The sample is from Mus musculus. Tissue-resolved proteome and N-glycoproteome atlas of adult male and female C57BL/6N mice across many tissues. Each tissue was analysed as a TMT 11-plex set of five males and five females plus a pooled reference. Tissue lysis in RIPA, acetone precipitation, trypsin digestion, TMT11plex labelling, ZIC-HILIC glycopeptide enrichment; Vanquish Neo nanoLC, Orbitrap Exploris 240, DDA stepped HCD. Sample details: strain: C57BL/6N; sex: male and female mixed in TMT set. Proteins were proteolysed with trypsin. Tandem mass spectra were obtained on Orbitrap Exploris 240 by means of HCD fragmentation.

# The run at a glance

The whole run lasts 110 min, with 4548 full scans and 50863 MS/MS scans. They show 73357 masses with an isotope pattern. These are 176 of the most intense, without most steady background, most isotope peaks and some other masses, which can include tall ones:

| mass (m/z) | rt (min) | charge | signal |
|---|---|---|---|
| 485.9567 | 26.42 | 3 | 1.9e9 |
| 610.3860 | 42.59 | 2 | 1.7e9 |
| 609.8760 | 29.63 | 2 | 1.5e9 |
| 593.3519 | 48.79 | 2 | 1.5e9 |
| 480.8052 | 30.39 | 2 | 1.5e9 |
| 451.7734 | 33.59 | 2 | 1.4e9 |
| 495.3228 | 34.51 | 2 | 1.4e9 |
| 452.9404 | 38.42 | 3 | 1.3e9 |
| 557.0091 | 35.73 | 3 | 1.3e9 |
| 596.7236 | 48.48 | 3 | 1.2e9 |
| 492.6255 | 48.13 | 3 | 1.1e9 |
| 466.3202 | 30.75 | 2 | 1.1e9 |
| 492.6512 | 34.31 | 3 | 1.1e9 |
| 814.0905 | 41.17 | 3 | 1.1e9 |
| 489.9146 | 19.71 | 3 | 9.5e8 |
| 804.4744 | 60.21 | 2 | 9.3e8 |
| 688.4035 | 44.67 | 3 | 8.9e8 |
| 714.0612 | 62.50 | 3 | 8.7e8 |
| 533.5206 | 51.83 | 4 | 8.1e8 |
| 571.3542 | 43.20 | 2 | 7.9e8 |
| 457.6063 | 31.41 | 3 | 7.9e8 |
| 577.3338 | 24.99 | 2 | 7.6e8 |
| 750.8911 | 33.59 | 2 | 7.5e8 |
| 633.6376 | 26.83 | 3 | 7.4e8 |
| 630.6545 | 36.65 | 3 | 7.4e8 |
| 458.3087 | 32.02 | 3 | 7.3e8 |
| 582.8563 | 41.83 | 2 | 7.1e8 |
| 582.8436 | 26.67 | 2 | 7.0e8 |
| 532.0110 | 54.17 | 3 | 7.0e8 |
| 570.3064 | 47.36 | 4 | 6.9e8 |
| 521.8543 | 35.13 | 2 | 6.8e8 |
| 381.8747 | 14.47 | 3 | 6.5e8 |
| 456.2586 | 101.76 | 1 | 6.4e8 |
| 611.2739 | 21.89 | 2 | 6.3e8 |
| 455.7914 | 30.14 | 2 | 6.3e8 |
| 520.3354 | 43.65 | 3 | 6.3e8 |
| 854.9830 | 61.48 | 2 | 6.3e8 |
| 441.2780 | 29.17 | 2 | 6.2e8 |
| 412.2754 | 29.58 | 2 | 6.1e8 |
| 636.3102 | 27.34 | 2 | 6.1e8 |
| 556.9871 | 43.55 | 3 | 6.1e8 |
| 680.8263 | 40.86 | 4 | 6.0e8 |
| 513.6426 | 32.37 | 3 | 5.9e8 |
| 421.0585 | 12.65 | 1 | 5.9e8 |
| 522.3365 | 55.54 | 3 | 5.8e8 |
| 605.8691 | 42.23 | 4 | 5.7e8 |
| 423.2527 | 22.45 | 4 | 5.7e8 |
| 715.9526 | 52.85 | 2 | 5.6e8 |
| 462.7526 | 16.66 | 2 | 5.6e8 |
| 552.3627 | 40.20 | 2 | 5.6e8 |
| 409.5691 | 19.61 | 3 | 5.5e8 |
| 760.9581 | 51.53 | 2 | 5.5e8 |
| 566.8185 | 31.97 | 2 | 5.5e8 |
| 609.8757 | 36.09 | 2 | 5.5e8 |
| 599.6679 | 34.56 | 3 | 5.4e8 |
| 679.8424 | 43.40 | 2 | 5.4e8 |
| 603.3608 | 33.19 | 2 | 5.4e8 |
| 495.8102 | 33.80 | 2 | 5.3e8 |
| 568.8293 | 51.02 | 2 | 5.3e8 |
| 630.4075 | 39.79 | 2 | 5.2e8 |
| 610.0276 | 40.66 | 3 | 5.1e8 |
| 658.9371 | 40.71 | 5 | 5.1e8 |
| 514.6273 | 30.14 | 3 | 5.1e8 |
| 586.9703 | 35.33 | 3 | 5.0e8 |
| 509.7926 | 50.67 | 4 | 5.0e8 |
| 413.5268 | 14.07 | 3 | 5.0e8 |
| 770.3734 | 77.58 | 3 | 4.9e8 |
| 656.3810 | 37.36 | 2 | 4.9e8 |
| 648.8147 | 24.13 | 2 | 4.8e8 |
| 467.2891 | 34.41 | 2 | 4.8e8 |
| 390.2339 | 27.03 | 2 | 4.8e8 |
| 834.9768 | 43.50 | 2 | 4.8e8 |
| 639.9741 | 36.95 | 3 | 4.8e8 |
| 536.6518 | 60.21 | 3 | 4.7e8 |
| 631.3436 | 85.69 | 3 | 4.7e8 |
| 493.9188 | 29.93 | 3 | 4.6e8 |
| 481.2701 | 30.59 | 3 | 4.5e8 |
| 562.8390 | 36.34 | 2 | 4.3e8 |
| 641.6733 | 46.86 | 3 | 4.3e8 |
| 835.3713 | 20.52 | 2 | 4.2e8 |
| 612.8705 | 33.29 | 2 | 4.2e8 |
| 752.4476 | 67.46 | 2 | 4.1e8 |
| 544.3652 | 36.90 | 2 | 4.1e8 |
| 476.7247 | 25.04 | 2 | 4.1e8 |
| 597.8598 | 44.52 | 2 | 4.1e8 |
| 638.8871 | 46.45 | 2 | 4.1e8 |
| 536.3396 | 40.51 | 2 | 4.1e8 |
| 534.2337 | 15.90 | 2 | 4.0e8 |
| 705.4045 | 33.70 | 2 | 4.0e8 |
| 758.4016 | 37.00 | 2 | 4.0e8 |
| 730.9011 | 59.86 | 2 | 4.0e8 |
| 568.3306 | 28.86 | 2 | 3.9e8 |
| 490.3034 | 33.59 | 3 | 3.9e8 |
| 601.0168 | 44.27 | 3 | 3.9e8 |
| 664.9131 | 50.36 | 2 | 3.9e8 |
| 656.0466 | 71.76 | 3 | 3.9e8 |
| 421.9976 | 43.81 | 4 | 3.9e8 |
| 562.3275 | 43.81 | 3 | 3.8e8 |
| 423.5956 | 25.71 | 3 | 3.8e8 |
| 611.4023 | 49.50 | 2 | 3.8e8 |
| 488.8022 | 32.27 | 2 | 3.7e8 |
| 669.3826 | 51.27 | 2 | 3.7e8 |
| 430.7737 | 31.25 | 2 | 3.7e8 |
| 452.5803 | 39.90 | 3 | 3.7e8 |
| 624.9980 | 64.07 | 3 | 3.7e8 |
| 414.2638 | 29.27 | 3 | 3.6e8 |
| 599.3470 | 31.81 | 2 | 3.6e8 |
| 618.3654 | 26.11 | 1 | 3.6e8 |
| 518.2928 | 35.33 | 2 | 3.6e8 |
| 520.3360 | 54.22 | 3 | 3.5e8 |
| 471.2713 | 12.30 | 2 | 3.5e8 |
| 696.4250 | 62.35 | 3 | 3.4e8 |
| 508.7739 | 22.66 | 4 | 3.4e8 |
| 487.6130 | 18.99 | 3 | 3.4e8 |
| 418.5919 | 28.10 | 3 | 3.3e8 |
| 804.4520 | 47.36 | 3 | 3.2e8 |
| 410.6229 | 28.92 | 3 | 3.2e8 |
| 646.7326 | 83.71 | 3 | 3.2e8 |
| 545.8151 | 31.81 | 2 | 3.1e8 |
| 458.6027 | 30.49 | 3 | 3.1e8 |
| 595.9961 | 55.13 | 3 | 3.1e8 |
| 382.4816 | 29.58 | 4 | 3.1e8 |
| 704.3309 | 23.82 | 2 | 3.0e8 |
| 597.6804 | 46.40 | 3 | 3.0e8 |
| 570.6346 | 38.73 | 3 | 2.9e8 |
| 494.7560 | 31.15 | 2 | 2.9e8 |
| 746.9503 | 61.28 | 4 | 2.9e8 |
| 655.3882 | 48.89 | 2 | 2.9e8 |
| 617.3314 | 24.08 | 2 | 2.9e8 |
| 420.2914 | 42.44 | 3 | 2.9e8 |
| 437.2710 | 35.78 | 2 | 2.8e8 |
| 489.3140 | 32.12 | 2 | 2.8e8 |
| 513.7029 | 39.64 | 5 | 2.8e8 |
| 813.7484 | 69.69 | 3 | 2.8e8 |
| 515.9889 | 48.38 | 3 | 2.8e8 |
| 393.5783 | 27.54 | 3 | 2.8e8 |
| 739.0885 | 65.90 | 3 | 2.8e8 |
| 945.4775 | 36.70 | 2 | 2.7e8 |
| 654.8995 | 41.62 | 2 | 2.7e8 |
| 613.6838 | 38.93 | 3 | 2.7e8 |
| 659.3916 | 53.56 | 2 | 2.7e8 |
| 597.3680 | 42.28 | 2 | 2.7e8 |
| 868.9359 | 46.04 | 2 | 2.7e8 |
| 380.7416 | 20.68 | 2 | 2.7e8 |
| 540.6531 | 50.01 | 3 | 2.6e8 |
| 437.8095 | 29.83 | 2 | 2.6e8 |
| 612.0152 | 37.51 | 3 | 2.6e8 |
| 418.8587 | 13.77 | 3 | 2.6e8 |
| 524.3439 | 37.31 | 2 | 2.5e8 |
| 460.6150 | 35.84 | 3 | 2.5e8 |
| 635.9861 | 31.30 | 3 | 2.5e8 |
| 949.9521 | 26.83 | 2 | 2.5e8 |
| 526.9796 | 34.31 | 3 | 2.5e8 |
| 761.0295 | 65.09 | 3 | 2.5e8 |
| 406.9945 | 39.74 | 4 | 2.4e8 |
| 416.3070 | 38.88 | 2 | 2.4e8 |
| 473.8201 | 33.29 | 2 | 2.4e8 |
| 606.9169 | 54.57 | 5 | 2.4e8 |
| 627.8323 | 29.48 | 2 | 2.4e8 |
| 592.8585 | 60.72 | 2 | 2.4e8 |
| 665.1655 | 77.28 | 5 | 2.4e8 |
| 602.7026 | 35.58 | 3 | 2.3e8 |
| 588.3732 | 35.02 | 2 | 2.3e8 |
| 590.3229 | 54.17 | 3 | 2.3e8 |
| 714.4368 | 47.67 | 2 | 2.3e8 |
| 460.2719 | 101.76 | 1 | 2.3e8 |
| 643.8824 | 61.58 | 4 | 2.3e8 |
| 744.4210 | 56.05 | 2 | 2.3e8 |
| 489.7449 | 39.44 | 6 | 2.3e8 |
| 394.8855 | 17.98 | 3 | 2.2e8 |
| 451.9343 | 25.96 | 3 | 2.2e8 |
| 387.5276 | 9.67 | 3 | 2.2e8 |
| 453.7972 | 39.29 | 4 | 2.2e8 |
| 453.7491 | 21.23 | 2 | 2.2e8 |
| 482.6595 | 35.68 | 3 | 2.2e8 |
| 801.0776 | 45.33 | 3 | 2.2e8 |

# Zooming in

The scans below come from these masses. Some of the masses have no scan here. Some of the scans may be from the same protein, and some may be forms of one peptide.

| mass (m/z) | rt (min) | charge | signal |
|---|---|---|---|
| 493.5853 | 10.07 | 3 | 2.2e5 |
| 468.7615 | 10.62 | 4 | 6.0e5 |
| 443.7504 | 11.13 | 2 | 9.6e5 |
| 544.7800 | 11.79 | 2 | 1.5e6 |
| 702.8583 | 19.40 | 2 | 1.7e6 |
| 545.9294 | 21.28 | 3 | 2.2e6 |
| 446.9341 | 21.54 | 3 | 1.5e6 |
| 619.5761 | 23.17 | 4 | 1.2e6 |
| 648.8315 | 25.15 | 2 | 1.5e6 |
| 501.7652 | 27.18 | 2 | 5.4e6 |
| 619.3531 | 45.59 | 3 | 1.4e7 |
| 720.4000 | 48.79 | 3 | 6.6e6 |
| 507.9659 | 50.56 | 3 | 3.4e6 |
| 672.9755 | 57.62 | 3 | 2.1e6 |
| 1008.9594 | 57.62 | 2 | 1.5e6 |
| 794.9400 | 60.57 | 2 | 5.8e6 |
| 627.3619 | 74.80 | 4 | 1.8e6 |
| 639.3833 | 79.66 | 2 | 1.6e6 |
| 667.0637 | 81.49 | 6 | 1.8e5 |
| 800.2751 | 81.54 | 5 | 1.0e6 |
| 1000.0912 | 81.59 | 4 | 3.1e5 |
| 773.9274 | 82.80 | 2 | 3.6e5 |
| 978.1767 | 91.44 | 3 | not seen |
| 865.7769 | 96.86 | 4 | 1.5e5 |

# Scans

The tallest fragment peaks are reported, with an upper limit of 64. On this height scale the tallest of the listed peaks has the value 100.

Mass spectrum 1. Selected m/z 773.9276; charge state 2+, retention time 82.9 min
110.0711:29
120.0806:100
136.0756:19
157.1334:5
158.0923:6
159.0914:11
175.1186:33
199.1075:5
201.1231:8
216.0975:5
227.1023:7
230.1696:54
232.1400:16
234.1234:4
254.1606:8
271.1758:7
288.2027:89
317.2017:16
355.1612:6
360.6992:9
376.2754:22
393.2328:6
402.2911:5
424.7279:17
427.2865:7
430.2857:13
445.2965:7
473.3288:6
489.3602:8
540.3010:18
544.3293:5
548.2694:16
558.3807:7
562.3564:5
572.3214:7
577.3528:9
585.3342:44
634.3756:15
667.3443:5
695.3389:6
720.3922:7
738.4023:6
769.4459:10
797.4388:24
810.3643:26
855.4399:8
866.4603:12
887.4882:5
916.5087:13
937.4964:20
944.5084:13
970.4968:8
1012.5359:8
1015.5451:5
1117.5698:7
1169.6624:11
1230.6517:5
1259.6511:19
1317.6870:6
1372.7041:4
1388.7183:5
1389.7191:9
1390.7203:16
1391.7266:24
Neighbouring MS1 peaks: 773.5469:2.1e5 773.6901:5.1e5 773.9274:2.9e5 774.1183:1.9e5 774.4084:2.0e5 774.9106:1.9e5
Candidates, best first:
  [TMT6plex]-SLFGYFLSDLR (99%)
Fragment matches: 120.0806: F immonium; 136.0756: Y immonium; 158.0923: y1-NH3; 175.1186: y1; 201.1231: int LS; 230.1696: tag ion; 271.1758: y2-NH3; 288.2027: y2; 317.2017: b1; 402.2911: a2; 430.2857: b2; 577.3528: b3; 585.3342: y5-H2O; 634.3756: b4; 769.4459: a5; 797.4388: b5; 916.5087: a6; 944.5084: b6; 970.4968: y8; 1117.5698: y9; 1230.6517: y10; 1259.6511: b9

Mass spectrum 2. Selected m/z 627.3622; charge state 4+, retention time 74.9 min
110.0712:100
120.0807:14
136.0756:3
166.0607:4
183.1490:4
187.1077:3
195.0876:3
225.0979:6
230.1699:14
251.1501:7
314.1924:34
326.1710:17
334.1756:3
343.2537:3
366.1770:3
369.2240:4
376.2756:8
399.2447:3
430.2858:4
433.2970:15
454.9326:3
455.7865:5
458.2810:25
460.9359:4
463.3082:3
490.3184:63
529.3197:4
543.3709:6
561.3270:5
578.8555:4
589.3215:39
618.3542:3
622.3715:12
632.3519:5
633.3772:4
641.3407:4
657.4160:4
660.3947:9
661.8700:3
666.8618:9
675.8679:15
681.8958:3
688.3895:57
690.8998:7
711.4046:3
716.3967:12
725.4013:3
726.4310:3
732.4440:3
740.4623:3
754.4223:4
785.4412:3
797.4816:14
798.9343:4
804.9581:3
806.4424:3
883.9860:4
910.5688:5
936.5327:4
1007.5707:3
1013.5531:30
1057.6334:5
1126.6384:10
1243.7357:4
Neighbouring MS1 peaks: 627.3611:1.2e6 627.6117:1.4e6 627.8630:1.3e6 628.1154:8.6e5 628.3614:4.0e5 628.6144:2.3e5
Candidates, best first:
  [TMT6plex]-IDMVPIDLHSVFLGIHGGK[TMT6plex] (99%)
Fragment matches: 110.0712: H immonium; 120.0807: F immonium; 187.1077: int SV; 195.0876: int HG; 225.0979: int HS; 230.1699: tag ion; 251.1501: int LH; 314.1924: y4 2+; 326.1710: int PID; 334.1756: int SVF; 343.2537: b1; 366.1770: int DLH; 376.2756: y1; 399.2447: y6 2+; 430.2858: a2; 433.2970: y2; 455.7865: y7 2+; 458.2810: b2; 460.9359: y11 3+; 490.3184: y3; 529.3197: y8 2+; 561.3270: a3; 578.8555: y9 2+; 589.3215: b3; 622.3715: y10 2+; 632.3519: b9 2+; 660.3947: a4; 666.8618: b10-H2O 2+; 675.8679: b10 2+; 681.8958: y11-H2O 2+; 688.3895: b4; 690.8998: y11 2+; 716.3967: b11-H2O 2+; 725.4013: b11 2+; 740.4623: y5; 785.4412: b5; 797.4816: y6; 798.9343: b12 2+; 804.9581: y13 2+; 883.9860: b14 2+; 910.5688: y7; 1013.5531: b7; 1057.6334: y8; 1126.6384: b8; 1243.7357: y10

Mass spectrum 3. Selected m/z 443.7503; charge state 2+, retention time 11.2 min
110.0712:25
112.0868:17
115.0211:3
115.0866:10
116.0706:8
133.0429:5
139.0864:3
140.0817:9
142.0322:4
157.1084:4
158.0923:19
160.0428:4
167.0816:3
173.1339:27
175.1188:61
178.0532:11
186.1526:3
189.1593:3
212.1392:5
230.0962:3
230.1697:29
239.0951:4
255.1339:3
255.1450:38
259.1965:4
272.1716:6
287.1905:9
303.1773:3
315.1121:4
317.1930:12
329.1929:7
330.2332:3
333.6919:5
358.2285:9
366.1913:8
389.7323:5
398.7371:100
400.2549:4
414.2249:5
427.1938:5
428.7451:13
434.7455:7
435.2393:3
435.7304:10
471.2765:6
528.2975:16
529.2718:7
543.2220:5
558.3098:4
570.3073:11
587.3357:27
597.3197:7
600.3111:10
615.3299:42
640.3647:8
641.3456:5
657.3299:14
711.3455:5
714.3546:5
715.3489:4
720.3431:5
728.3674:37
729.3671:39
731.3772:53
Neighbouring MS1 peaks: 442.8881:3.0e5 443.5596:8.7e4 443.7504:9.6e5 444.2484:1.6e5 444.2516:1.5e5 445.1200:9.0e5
Candidates, best first:
  [TMT6plex]-GPSGSPR (95%)
Fragment matches: 112.0868: R-NH3 immonium; 157.1084: y1-H2O; 158.0923: y1-NH3; 175.1188: y1; 230.1697: tag ion; 255.1450: y2-NH3; 259.1965: a1; 272.1716: y2; 287.1905: b1; 434.7455: parent-H2O 2+; 435.2393: parent-NH3 2+; 471.2765: b3; 528.2975: b4; 587.3357: a5; 597.3197: b5-H2O; 600.3111: y6; 615.3299: b5

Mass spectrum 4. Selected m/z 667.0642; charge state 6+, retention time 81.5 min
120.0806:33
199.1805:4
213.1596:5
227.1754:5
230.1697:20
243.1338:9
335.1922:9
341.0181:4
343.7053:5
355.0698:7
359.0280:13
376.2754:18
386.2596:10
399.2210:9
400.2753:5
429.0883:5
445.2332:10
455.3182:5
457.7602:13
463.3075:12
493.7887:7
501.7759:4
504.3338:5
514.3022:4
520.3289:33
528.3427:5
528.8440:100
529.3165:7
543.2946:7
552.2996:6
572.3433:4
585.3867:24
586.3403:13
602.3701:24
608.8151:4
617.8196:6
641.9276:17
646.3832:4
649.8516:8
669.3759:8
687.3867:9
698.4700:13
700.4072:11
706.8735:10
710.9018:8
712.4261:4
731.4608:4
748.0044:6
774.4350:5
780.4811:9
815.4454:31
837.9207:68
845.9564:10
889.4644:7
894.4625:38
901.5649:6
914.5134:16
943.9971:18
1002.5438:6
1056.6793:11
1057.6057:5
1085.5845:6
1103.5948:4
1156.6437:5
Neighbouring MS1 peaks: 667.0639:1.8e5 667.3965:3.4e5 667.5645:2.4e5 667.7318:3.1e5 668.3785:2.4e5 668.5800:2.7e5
Candidates, best first:
  [TMT6plex]-VAEGTQVLELPFK[TMT6plex]GDDITMVLILPK[TMT6plex]PEK[TMT6plex] (99%)
Fragment matches: 120.0806: F immonium; 199.1805: int LI-CO; 213.1596: int VL; 227.1754: int LI; 230.1697: tag ion; 243.1338: int LE; 376.2754: y1; 400.2753: b2; 455.3182: int PK[TMT6plex]; 520.3289: y5-NH3 2+; 528.8440: y5 2+; 529.3165: b3; 585.3867: y6 2+; 586.3403: b4; 602.3701: y3; 641.9276: y7 2+; 669.3759: b5-H2O; 687.3867: b5; 698.4700: y8 2+; 748.0044: y9 2+; 774.4350: int PFK[TMT6plex]GD; 815.4454: b6; 889.4644: int PFK[TMT6plex]GDD; 914.5134: b7; 1056.6793: y5; 1156.6437: b9

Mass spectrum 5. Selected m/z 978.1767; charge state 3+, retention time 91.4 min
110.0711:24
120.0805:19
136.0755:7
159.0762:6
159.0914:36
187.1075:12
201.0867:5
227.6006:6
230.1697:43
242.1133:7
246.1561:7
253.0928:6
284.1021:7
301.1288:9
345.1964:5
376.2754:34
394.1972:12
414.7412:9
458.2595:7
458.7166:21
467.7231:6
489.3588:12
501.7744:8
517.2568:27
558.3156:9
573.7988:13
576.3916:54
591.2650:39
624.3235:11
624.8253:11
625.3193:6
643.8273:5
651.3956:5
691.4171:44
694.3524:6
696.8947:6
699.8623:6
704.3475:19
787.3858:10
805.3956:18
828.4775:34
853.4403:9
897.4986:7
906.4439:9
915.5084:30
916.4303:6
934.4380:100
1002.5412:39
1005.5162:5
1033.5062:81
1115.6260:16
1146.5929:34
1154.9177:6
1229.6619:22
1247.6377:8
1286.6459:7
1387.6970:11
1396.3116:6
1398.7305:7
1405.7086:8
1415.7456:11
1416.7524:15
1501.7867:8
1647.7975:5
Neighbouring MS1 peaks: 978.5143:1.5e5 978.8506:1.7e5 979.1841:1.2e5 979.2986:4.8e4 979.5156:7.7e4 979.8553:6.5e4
Candidates, best first: unknown

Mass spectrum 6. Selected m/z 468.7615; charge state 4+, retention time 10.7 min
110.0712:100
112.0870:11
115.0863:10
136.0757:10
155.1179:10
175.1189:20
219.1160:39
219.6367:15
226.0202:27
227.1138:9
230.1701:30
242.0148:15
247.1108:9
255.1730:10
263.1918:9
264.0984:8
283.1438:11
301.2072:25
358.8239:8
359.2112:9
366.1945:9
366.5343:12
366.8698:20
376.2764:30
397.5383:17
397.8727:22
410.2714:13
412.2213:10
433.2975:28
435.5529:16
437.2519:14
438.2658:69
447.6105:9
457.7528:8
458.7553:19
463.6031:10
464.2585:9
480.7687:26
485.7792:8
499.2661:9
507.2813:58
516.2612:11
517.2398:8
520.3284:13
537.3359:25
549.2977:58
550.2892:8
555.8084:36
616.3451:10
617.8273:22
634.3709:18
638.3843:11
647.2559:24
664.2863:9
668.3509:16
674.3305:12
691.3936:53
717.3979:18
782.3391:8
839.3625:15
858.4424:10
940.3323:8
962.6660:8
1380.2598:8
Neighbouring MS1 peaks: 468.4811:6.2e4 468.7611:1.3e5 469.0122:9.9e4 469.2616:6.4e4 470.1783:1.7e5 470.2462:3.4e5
Candidates, best first:
  [TMT6plex]-AHVTHHSRPEDK[TMT6plex] (99%)
Fragment matches: 110.0712: H immonium; 112.0870: R-NH3 immonium; 219.6367: b2 2+; 230.1701: tag ion; 301.2072: b1; 366.5343: y7 3+; 376.2764: y1; 410.2714: a2; 412.2213: y8 3+; 437.2519: y5 2+; 438.2658: b2; 464.2585: parent-H2O 4+; 480.7687: y6 2+; 537.3359: b3; 549.2977: y7 2+; 617.8273: y8 2+; 638.3843: b4; 668.3509: y9 2+; 717.3979: y4

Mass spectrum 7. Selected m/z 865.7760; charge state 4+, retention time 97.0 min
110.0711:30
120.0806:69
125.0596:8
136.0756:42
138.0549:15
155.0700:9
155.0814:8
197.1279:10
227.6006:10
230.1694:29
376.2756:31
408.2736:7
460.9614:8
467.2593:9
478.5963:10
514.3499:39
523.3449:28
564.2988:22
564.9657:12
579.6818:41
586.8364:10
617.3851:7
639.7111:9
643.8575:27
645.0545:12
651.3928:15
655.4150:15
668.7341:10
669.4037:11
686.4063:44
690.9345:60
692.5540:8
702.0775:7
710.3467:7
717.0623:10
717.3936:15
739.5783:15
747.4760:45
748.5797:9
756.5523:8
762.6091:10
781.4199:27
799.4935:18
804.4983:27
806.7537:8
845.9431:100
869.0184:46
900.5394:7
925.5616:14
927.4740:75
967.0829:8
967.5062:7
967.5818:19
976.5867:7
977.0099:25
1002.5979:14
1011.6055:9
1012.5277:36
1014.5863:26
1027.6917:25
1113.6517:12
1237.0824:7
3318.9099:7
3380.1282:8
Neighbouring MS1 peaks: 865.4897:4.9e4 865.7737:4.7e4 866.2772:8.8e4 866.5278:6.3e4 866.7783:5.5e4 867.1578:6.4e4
Candidates, best first:
  [TMT6plex]-IK[TMT6plex]DVIPQGAINELTALVLVNTIYFK[TMT6plex] (99%)
Fragment matches: 120.0806: F immonium; 136.0756: Y immonium; 230.1694: tag ion; 376.2756: y1; 408.2736: b3 2+; 467.2593: int PQGAI; 514.3499: b5 2+; 523.3449: y2; 655.4150: b8 2+; 686.4063: y3; 690.9345: b9 2+; 747.4760: b10 2+; 799.4935: y4; 804.4983: b11 2+; 869.0184: b12 2+; 900.5394: y5; 925.5616: b13 2+; 967.0829: b14-H2O 2+; 967.5818: b14-H2O 2+ 13C; 1002.5979: b15-H2O 2+; 1011.6055: b15 2+; 1014.5863: y6; 1027.6917: b5; 1113.6517: y7

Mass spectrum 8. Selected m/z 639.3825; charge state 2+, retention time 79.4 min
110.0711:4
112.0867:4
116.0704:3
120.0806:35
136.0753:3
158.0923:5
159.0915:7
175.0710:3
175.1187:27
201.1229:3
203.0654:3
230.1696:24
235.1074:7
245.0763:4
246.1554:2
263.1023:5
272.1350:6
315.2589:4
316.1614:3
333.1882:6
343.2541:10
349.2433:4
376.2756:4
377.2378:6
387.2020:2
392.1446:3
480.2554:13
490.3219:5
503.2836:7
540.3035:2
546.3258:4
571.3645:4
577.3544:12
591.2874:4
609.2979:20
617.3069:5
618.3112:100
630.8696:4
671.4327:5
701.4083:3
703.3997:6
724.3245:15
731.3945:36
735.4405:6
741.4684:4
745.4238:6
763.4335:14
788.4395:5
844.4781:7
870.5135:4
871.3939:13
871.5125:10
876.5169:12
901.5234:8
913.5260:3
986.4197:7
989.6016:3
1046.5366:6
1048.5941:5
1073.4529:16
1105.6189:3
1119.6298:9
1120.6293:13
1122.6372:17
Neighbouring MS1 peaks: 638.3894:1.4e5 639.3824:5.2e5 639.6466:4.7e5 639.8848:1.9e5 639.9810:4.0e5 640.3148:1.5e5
Candidates, best first:
  [TMT6plex]-FLSWILNR (99%)
Fragment matches: 112.0867: R-NH3 immonium; 120.0806: F immonium; 158.0923: y1-NH3; 159.0915: W immonium; 175.1187: y1; 230.1696: tag ion; 272.1350: y2-NH3; 349.2433: a1; 377.2378: b1; 387.2020: int LSW; 490.3219: b2; 577.3544: b3; 630.8696: parent-NH3 2+; 701.4083: y5; 735.4405: a4; 745.4238: b4-H2O; 763.4335: b4; 788.4395: y6; 876.5169: b5; 901.5234: y7; 989.6016: b6
Probable second peptide in the scan: [TMT6plex]-IC[Carbamidomethyl]DLLSDFDEFSAR/3 at m/z 639.65, with 246.1554: y2; 333.1882: y3; 480.2554: y4; 503.2836: b2; 609.2979: y5; 618.3112: b3; 724.3245: y6; 731.3945: b4; 844.4781: b5; 871.3939: y7; 986.4197: y8; 1046.5366: b7; 1073.4529: y9

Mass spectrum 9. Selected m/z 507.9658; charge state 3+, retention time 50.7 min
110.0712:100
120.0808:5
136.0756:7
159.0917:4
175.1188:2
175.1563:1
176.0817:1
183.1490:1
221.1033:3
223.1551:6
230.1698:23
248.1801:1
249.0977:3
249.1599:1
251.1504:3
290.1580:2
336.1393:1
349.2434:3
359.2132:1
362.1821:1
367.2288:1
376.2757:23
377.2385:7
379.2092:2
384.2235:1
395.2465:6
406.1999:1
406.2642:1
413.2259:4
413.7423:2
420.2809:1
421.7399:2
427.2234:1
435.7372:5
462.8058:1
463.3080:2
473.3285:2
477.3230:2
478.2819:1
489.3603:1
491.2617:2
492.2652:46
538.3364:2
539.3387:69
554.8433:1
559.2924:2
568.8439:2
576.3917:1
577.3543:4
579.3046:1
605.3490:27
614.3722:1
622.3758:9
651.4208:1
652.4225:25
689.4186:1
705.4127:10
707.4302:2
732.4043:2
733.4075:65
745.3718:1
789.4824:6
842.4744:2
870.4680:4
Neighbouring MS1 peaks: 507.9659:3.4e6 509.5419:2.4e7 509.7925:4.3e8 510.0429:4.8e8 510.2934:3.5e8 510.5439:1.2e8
Candidates, best first:
  [TMT6plex]-FDIQHIYK[TMT6plex] (99%)
Fragment matches: 110.0712: H immonium; 120.0808: F immonium; 136.0756: Y immonium; 223.1551: int HI-CO; 230.1698: tag ion; 251.1504: int HI; 349.2434: a1; 376.2757: y1; 377.2385: b1; 379.2092: int IQH; 395.2465: y4 2+; 427.2234: b5-NH3 2+; 435.7372: b5 2+; 492.2652: b2; 539.3387: y2; 577.3543: a3; 605.3490: b3; 652.4225: y3; 705.4127: a4; 733.4075: b4; 789.4824: y4; 842.4744: a5; 870.4680: b5

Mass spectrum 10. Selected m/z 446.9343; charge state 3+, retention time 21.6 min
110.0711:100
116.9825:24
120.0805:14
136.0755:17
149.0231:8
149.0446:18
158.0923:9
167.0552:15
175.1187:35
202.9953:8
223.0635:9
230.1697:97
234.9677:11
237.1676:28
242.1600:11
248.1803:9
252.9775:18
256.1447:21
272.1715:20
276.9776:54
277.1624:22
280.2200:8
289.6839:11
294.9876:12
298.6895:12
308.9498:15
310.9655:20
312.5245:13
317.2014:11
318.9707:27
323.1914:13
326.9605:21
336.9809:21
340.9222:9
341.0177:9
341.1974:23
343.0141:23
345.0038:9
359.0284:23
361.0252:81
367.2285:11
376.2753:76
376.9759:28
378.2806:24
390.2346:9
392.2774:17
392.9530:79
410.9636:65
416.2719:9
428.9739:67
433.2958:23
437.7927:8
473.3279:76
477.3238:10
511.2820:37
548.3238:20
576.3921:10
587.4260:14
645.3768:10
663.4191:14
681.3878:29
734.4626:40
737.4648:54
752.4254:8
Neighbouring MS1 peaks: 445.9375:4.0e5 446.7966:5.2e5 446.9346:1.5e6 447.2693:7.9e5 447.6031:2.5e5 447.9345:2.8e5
Candidates, best first:
  [TMT6plex]-HGSLGANPK[TMT6plex] (99%)
Fragment matches: 110.0711: H immonium; 230.1697: tag ion; 237.1676: y2 2+; 256.1447: b3 2+; 341.1974: b5 2+; 367.2285: b1; 376.2753: y1; 473.3279: y2; 511.2820: b3; 681.3878: b5; 752.4254: b6

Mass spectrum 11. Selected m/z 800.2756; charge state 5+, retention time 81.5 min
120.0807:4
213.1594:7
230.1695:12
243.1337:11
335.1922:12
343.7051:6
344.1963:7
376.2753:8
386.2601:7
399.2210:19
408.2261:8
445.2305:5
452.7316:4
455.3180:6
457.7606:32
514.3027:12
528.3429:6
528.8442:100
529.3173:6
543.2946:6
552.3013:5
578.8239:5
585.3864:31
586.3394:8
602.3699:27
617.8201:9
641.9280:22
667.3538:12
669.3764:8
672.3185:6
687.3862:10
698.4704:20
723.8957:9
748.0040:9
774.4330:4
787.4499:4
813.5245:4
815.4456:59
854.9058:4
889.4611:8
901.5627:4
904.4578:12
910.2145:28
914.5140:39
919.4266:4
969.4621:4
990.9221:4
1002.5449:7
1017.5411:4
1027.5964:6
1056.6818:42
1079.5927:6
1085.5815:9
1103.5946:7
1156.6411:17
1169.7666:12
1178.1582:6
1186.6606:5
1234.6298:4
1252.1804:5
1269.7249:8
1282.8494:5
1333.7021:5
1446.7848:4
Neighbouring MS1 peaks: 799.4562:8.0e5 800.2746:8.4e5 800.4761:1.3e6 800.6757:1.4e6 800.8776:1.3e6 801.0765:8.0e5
Same neutral mass as scan 4, in a different charge state and at about the same time. Shared peaks include that scan's y1, y3, y5, y5 2+, y6 2+, y7 2+, y8 2+ and y9 2+.
Candidates, best first:
  [TMT6plex]-VAEGTQVLELPFK[TMT6plex]GDDITMVLILPK[TMT6plex]PEK[TMT6plex] (99%)
Fragment matches: 120.0807: F immonium; 213.1594: int VL; 230.1695: tag ion; 243.1337: int LE; 376.2753: y1; 455.3180: int PK[TMT6plex]; 528.8442: y5 2+; 529.3173: b3; 585.3864: y6 2+; 586.3394: b4; 602.3699: y3; 641.9280: y7 2+; 669.3764: b5-H2O; 687.3862: b5; 698.4704: y8 2+; 748.0040: y9 2+; 774.4330: int PFK[TMT6plex]GD; 787.4499: a6; 813.5245: y10 2+; 815.4456: b6; 889.4611: int PFK[TMT6plex]GDD; 910.2145: y18 3+; 914.5140: b7; 990.9221: y20 3+; 1027.5964: b8; 1056.6818: y5; 1079.5927: b16 2+; 1156.6411: b9; 1169.7666: y6; 1186.6606: b18 2+; 1252.1804: b19 2+; 1269.7249: b10; 1282.8494: y7

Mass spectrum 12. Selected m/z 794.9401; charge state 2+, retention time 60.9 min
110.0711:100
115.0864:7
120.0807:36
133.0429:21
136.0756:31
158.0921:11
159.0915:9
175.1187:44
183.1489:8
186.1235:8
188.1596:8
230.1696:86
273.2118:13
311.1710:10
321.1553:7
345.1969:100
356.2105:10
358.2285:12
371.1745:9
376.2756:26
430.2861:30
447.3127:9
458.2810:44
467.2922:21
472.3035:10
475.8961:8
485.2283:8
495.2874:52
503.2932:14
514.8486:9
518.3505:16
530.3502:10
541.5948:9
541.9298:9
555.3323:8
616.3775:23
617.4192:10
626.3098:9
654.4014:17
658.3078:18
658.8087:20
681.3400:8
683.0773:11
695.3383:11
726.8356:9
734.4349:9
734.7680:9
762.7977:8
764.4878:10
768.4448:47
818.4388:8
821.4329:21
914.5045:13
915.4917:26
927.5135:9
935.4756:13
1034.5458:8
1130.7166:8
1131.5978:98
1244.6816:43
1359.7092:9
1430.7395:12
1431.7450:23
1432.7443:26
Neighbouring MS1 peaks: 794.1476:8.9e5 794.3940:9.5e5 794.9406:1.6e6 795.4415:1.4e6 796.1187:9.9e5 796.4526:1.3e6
Candidates, best first:
  [TMT6plex]-DIPVNPLC[Carbamidomethyl]IYR (99%)
Fragment matches: 133.0429: C(cam) immonium; 136.0756: Y immonium; 158.0921: y1-NH3; 175.1187: y1; 230.1696: tag ion; 311.1710: int PVN; 321.1553: y2-NH3; 345.1969: b1; 371.1745: int PLC[Carbamidomethyl]; 430.2861: a2; 458.2810: b2; 555.3323: b3; 654.4014: b4; 681.3400: int PVNPLC[Carbamidomethyl]; 768.4448: b5; 821.4329: y6; 935.4756: y7; 1034.5458: y8; 1131.5978: y9; 1244.6816: y10
Probable second peptide in the scan: [TMT6plex]-AGHPFM[Oxidation]WNEHLGYVLTC[Carbamidomethyl]PSNLGTGLR/4 at m/z 793.90, with 358.2285: b2; 495.2874: b3; 503.2932: y5; 616.3775: y6; 914.5045: y9

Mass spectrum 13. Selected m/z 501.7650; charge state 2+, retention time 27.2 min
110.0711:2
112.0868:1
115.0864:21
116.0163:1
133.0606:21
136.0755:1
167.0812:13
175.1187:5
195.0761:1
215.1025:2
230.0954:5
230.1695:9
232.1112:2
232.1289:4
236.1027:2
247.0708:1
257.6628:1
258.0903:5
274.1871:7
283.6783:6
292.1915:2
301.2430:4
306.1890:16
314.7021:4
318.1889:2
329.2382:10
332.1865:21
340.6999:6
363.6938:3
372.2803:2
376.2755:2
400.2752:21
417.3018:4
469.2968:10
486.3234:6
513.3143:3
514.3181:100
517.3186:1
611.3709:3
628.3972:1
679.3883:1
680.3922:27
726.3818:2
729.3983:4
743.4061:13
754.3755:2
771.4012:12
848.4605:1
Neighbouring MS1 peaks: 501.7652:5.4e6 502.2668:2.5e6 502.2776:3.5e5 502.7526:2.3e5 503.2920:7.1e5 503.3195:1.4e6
Candidates, best first:
  [TMT6plex]-VANPC[Carbamidomethyl]VN (99%)
Fragment matches: 133.0606: y1; 215.1025: y2-NH3; 230.0954: int PC[Carbamidomethyl]-CO; 230.1695: tag ion; 232.1289: y2; 258.0903: int PC[Carbamidomethyl]; 301.2430: a1; 329.2382: b1; 372.2803: a2; 400.2752: b2; 486.3234: a3; 514.3181: b3; 611.3709: b4; 743.4061: a5; 754.3755: b5-NH3; 771.4012: b5

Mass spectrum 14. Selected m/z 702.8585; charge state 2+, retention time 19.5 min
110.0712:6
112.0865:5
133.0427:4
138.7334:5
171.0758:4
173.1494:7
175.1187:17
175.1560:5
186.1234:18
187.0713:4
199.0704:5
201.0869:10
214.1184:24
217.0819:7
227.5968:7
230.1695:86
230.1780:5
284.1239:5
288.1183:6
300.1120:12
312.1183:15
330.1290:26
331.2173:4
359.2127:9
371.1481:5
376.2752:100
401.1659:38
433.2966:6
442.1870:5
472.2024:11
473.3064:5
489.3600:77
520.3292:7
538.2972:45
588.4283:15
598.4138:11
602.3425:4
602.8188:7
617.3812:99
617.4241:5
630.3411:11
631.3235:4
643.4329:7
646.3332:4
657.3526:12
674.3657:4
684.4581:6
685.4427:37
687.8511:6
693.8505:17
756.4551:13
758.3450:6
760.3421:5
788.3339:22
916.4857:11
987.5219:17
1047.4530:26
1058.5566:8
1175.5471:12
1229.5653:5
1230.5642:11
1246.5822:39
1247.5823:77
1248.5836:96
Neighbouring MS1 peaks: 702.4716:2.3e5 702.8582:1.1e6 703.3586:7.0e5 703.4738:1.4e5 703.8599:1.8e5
Candidates, best first:
  [Acetyl]-ASEAAC[Carbamidomethyl]RPSGK[TMT6plex] (99%)
Fragment matches: 112.0865: R-NH3 immonium; 133.0427: C(cam) immonium; 201.0869: b2; 230.1695: tag ion; 288.1183: int SEA; 312.1183: b3-H2O; 330.1290: b3; 376.2752: y1; 401.1659: b4; 433.2966: y2; 472.2024: b5; 520.3292: y3; 538.2972: y8 2+; 602.8188: y9 2+; 617.3812: y4; 646.3332: y10 2+; 693.8505: parent-H2O 2+; 756.4551: y5-NH3; 760.3421: a7; 788.3339: b7; 916.4857: y6-NH3; 987.5219: y7-NH3; 1058.5566: y8-NH3

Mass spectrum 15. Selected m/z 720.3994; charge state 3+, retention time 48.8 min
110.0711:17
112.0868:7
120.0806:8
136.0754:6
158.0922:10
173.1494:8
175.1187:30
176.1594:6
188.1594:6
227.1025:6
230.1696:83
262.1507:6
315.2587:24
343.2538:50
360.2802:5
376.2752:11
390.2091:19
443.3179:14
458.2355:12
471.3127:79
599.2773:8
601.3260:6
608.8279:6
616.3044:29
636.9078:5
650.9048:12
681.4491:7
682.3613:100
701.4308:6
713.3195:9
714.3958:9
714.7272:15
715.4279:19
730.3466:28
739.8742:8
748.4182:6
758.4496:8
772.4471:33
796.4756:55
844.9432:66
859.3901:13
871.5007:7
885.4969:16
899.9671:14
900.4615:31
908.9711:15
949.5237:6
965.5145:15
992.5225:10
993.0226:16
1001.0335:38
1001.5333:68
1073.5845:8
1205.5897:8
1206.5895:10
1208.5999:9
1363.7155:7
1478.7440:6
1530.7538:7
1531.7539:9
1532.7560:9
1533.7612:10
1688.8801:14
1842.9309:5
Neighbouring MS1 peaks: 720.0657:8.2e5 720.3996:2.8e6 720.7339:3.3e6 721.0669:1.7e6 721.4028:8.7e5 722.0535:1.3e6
Candidates, best first:
  [TMT6plex]-LQPLDFK[TMT6plex]ENPEQSR (99%)
Fragment matches: 112.0868: R-NH3 immonium; 120.0806: F immonium; 158.0922: y1-NH3; 175.1187: y1; 227.1025: int PE; 230.1696: tag ion; 262.1507: y2; 315.2587: a1; 343.2538: b1; 390.2091: y3; 443.3179: a2; 471.3127: b2; 599.2773: y5-NH3; 608.8279: y8 2+; 616.3044: y5; 650.9048: b7 2+; 681.4491: b4; 682.3613: y9 2+; 713.3195: y6-NH3; 714.3958: parent-H2O 3+; 714.7272: parent-NH3 3+; 715.4279: b8 2+; 730.3466: y6; 739.8742: y10 2+; 748.4182: int FK[TMT6plex]EN; 772.4471: b9 2+; 796.4756: b5; 844.9432: y12 2+; 859.3901: y7; 885.4969: b11 2+; 899.9671: y13-H2O 2+; 900.4615: y13-NH3 2+; 908.9711: y13 2+; 949.5237: b12 2+; 1363.7155: y9; 1478.7440: y10; 1688.8801: y12

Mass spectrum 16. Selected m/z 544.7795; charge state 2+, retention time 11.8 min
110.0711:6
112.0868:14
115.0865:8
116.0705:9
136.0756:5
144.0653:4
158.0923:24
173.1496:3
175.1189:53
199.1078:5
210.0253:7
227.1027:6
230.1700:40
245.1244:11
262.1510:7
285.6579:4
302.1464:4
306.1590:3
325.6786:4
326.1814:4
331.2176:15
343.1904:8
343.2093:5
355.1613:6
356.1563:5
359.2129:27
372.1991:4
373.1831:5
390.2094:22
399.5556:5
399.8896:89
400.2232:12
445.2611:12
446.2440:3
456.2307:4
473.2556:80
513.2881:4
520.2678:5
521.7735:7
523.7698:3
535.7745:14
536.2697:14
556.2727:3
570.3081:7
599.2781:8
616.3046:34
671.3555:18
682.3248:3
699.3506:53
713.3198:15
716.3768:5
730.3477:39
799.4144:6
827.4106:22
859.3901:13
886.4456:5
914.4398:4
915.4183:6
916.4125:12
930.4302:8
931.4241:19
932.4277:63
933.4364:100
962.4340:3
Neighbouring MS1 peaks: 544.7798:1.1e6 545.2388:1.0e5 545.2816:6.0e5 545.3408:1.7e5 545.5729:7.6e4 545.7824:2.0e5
Against scan 15, this peptide measures about 1070.63 Da lighter. Recurring here: scan 15's y1, y2, y3, y5 and y6.
Candidates, best first:
  [TMT6plex]-ENPEQSR (99%)
Fragment matches: 112.0868: R-NH3 immonium; 158.0923: y1-NH3; 175.1189: y1; 199.1078: int PE-CO; 227.1027: int PE; 230.1700: tag ion; 245.1244: y2-NH3; 262.1510: y2; 331.2176: a1; 355.1613: int PEQ; 359.2129: b1; 372.1991: y3-H2O; 373.1831: y3-NH3; 390.2094: y3; 445.2611: a2; 456.2307: b2-NH3; 473.2556: b2; 535.7745: parent-H2O 2+; 536.2697: parent-NH3 2+; 570.3081: b3; 599.2781: y5-NH3; 616.3046: y5; 671.3555: a4; 682.3248: b4-NH3; 699.3506: b4; 713.3198: y6-NH3; 730.3477: y6; 799.4144: a5; 827.4106: b5; 886.4456: a6; 914.4398: b6

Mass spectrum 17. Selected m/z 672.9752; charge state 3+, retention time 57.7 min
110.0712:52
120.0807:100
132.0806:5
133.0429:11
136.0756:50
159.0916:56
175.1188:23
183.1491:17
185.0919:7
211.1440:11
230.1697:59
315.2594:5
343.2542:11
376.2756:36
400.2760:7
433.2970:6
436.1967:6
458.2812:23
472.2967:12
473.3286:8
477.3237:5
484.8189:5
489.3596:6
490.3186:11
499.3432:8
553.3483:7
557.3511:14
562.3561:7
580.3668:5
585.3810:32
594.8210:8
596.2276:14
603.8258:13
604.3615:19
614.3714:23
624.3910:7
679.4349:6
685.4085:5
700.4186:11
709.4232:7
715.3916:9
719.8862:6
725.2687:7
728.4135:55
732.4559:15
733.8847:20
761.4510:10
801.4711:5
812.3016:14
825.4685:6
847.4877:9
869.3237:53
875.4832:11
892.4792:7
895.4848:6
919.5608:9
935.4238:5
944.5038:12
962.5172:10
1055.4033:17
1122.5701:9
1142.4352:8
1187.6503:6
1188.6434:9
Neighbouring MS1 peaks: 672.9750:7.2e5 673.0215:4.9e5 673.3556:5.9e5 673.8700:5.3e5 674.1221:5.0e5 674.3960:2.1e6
Candidates, best first:
  [TMT6plex]-LDVGNFSWGSEC[Carbamidomethyl]C[Carbamidomethyl]TR (99%)
Fragment matches: 120.0807: F immonium; 133.0429: C(cam) immonium; 159.0916: W immonium; 175.1188: y1; 230.1697: tag ion; 315.2594: a1; 343.2542: b1; 436.1967: y3; 458.2812: b2; 557.3511: b3; 596.2276: y4; 614.3714: b4; 700.4186: a5; 725.2687: y5; 728.4135: b5; 812.3016: y6; 847.4877: a6; 869.3237: y7; 875.4832: b6; 944.5038: b7-H2O; 962.5172: b7; 1055.4033: y8; 1142.4352: y9

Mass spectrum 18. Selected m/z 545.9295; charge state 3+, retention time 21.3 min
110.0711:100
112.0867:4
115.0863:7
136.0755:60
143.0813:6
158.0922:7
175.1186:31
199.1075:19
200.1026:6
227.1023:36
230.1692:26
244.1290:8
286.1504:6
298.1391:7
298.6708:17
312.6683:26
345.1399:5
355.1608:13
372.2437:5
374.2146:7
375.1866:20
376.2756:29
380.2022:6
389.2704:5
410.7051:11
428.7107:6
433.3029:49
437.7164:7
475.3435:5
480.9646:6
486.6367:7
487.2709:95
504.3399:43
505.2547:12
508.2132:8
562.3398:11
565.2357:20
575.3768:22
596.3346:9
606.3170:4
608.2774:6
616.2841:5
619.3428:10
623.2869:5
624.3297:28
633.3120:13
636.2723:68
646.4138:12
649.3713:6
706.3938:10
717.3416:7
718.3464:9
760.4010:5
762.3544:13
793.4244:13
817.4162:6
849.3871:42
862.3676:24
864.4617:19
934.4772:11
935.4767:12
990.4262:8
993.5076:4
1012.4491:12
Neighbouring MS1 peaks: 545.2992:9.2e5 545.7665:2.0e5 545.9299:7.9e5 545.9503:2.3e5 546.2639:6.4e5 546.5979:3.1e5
Candidates, best first:
  [TMT6plex]-AADHYSEQMAQR (99%)
Fragment matches: 110.0711: H immonium; 112.0867: R-NH3 immonium; 136.0755: Y immonium; 158.0922: y1-NH3; 175.1186: y1; 200.1026: int AQ; 230.1692: tag ion; 286.1504: y2-NH3; 312.6683: b4 2+; 345.1399: int SEQ; 372.2437: b2; 374.2146: y3; 428.7107: b6-H2O 2+; 437.7164: b6 2+; 487.2709: b3; 505.2547: y4; 596.3346: a4; 606.3170: b4-H2O; 616.2841: y5-NH3; 624.3297: b4; 633.3120: y5; 762.3544: y6; 849.3871: y7; 1012.4491: y8

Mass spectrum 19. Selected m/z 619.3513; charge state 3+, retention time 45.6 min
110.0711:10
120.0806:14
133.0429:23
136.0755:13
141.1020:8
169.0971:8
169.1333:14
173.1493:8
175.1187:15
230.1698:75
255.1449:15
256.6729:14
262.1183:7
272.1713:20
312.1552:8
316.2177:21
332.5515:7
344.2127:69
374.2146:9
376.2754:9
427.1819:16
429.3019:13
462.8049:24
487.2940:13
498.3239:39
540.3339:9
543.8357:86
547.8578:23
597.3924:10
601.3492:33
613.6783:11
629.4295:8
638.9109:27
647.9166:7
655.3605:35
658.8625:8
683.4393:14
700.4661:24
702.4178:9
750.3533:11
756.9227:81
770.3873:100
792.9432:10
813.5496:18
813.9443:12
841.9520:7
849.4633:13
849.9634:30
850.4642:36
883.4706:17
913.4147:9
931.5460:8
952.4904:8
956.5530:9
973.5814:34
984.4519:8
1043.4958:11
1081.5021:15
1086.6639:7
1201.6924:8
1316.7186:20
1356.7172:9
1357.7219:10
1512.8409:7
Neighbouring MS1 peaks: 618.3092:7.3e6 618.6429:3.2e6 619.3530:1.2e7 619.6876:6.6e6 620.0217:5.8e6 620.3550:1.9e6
Candidates, best first:
  [TMT6plex]-NPVDDIC[Carbamidomethyl]IAK[TMT6plex]PR (99%)
Fragment matches: 133.0429: C(cam) immonium; 175.1187: y1; 230.1698: tag ion; 255.1449: y2-NH3; 272.1713: y2; 312.1552: int PVD; 316.2177: a1; 344.2127: b1; 427.1819: int PVDD; 429.3019: int AK[TMT6plex]; 487.2940: y6 2+; 540.3339: b3; 543.8357: y7 2+; 601.3492: y8 2+; 613.6783: parent-NH3 3+; 629.4295: y3; 655.3605: b4; 658.8625: y9 2+; 683.4393: y4-NH3; 700.4661: y4; 702.4178: int C[Carbamidomethyl]IAK[TMT6plex]; 756.9227: y11 2+; 770.3873: b5; 792.9432: b10 2+; 813.5496: y5; 883.4706: b6; 956.5530: y6-NH3; 973.5814: y6; 1043.4958: b7; 1086.6639: y7; 1201.6924: y8; 1316.7186: y9; 1512.8409: y11

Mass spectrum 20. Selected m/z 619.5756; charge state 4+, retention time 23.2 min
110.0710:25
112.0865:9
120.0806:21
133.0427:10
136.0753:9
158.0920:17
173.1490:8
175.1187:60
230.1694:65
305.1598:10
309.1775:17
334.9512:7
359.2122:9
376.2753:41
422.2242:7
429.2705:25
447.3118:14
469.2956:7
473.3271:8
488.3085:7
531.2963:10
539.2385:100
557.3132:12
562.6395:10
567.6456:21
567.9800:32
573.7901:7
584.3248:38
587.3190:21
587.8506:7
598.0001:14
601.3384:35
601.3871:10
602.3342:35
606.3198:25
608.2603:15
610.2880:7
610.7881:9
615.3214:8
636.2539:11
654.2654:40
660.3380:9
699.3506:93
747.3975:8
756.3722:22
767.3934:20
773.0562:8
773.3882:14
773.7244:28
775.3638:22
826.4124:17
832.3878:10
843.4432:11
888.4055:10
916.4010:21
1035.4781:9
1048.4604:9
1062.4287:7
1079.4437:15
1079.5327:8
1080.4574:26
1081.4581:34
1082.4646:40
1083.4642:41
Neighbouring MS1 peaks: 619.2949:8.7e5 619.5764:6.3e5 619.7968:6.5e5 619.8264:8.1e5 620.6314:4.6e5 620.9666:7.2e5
Candidates, best first:
  [TMT6plex]-ATEEDGSEQK[TMT6plex]VPEATNRR (99%)
Fragment matches: 112.0865: R-NH3 immonium; 158.0920: y1-NH3; 175.1187: y1; 230.1694: tag ion; 309.1775: y5 2+; 422.2242: y7 2+; 531.2963: b3; 567.6456: y13 3+; 567.9800: y13 3+ 13C; 615.3214: parent-NH3 4+; 660.3380: b4; 767.3934: b10 2+; 775.3638: b5; 826.4124: y7-NH3; 832.3878: b6; 843.4432: y7; 1048.4604: b8; 1079.5327: y17-NH3 2+

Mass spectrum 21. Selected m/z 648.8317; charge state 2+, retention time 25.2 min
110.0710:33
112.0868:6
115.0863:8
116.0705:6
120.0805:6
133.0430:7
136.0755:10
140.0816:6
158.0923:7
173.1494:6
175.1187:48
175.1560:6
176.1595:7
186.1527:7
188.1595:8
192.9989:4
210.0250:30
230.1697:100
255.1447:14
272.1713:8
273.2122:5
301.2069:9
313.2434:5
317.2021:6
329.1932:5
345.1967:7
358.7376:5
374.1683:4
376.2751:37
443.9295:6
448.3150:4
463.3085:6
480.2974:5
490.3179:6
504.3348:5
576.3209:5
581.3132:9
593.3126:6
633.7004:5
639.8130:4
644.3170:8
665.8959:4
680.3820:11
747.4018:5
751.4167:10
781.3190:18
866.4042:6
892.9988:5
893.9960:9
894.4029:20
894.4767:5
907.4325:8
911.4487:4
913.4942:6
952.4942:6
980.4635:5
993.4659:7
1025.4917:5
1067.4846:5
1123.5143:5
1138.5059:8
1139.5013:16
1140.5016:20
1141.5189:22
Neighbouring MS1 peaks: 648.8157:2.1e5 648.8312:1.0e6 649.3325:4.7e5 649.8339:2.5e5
Candidates, best first:
  [TMT6plex]-SYTVAC[Carbamidomethyl]NPR (99%)
Fragment matches: 112.0868: R-NH3 immonium; 133.0430: C(cam) immonium; 136.0755: Y immonium; 158.0923: y1-NH3; 175.1187: y1; 230.1697: tag ion; 255.1447: y2-NH3; 272.1713: y2; 317.2021: b1; 581.3132: b3; 680.3820: b4; 751.4167: b5; 911.4487: b6; 980.4635: y8; 1025.4917: b7
Probable second peptide in the scan: [TMT6plex]-C[Carbamidomethyl]C[Carbamidomethyl]SGSLVER/2 at m/z 648.82, with 747.4018: y7; 781.3190: b5; 894.4029: b6; 907.4325: y8; 993.4659: b7

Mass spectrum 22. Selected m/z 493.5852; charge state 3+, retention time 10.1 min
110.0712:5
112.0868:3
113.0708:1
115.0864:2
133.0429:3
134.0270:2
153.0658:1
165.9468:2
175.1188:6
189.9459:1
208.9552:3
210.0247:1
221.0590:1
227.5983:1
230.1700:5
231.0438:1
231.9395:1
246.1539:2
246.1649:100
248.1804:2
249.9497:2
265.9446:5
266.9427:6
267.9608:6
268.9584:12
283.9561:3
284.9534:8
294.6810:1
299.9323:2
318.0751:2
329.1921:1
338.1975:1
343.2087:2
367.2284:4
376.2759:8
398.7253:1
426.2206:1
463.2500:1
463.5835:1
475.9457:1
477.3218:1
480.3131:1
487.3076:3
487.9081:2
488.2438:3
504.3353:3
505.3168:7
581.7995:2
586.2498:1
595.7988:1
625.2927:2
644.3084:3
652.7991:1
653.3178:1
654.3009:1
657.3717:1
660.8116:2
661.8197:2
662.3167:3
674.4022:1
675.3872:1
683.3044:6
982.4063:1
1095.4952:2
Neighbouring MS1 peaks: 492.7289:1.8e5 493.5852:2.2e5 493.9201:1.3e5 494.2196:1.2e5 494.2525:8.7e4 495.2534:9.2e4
Candidates, best first:
  [TMT6plex]-HLC[Carbamidomethyl]RPC[Carbamidomethyl]HNR (90%)
Fragment matches: 110.0712: H immonium; 112.0868: R-NH3 immonium; 133.0429: C(cam) immonium; 175.1188: y1; 230.1700: tag ion; 367.2284: b1; 398.7253: b4 2+; 426.2206: y3; 480.3131: b2; 487.9081: parent-NH3 3+; 488.2438: parent-NH3 3+ 13C; 586.2498: y4; 595.7988: b7 2+; 644.3084: b8-NH3 2+; 683.3044: y5; 982.4063: y7-NH3; 1095.4952: y8-NH3

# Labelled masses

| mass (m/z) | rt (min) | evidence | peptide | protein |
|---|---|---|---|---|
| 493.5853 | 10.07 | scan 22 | [TMT6plex]-HLC[Carbamidomethyl]RPC[Carbamidomethyl]HNR | Lims1 (or a close relative) |
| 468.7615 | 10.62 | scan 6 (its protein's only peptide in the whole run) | [TMT6plex]-AHVTHHSRPEDK[TMT6plex] | H2-K1 (rests on one peptide) |
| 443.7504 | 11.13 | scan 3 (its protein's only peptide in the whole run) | [TMT6plex]-GPSGSPR | Dync1li2 (rests on one peptide) |
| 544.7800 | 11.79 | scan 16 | [TMT6plex]-ENPEQSR | Serpinc1 |
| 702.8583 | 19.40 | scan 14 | [Acetyl]-ASEAAC[Carbamidomethyl]RPSGK[TMT6plex] | Il1rn |
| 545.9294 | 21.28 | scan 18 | [TMT6plex]-AADHYSEQMAQR | Gbp7 (or a close relative) |
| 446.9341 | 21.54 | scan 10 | [TMT6plex]-HGSLGANPK[TMT6plex] | Tigar |
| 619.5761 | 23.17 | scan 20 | [TMT6plex]-ATEEDGSEQK[TMT6plex]VPEATNRR | Serpinc1 |
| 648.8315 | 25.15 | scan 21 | [TMT6plex]-SYTVAC[Carbamidomethyl]NPR | Rnase2b |
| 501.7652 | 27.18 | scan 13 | [TMT6plex]-VANPC[Carbamidomethyl]VN | Serpinc1 |
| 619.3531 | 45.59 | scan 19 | [TMT6plex]-NPVDDIC[Carbamidomethyl]IAK[TMT6plex]PR | Serpinc1 |
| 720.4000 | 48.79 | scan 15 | [TMT6plex]-LQPLDFK[TMT6plex]ENPEQSR | Serpinc1 |
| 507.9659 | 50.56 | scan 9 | [TMT6plex]-FDIQHIYK[TMT6plex] | Rnase2b |
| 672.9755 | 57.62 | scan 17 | [TMT6plex]-LDVGNFSWGSEC[Carbamidomethyl]C[Carbamidomethyl]TR | Rps8 |
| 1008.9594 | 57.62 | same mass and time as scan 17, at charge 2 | [TMT6plex]-LDVGNFSWGSEC[Carbamidomethyl]C[Carbamidomethyl]TR | Rps8 |
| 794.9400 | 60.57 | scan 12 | [TMT6plex]-DIPVNPLC[Carbamidomethyl]IYR | Serpinc1 |
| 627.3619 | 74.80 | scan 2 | [TMT6plex]-IDMVPIDLHSVFLGIHGGK[TMT6plex] | Il1rn (or a close relative) |
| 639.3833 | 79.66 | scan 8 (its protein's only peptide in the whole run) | [TMT6plex]-FLSWILNR | Nars1 (rests on one peptide) |
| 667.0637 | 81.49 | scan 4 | [TMT6plex]-VAEGTQVLELPFK[TMT6plex]GDDITMVLILPK[TMT6plex]PEK[TMT6plex] | Serpinc1 |
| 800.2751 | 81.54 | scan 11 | [TMT6plex]-VAEGTQVLELPFK[TMT6plex]GDDITMVLILPK[TMT6plex]PEK[TMT6plex] | Serpinc1 |
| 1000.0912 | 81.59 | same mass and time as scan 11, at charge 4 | [TMT6plex]-VAEGTQVLELPFK[TMT6plex]GDDITMVLILPK[TMT6plex]PEK[TMT6plex] | Serpinc1 |
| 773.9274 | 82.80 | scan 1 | [TMT6plex]-SLFGYFLSDLR | Tigar |
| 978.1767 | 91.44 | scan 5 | unknown | - |
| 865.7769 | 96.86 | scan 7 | [TMT6plex]-IK[TMT6plex]DVIPQGAINELTALVLVNTIYFK[TMT6plex] | Serpinc1 |

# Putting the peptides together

- Scans 1 and 10: 2 peptides of Fructose-2,6-bisphosphatase TIGAR (Tigar, Q8BZA9). These scans cover residues 175-183 and 204-214 of its 269 residues.
- Scans 2 and 14: 2 peptides of Isoform 2 of Interleukin-1 receptor antagonist protein (Il1rn, P25085-2). These scans cover residues 2-12 and 53-71 of its 159 residues. 1 of the peptides could also come from a close relative.
- Scans 4, 7, 11, 12, 13, 15, 16, 19 and 20: 8 peptides of Antithrombin-III (Serpinc1, P32261). These scans cover residues 35-57, 63-80, 203-216, 231-255, 296-323 and 459-465 of its 465 residues.
- Scans 9 and 21: 2 peptides of Ribonuclease 2B (Rnase2b, O35292). These scans cover residues 34-41 and 128-136 of its 155 residues.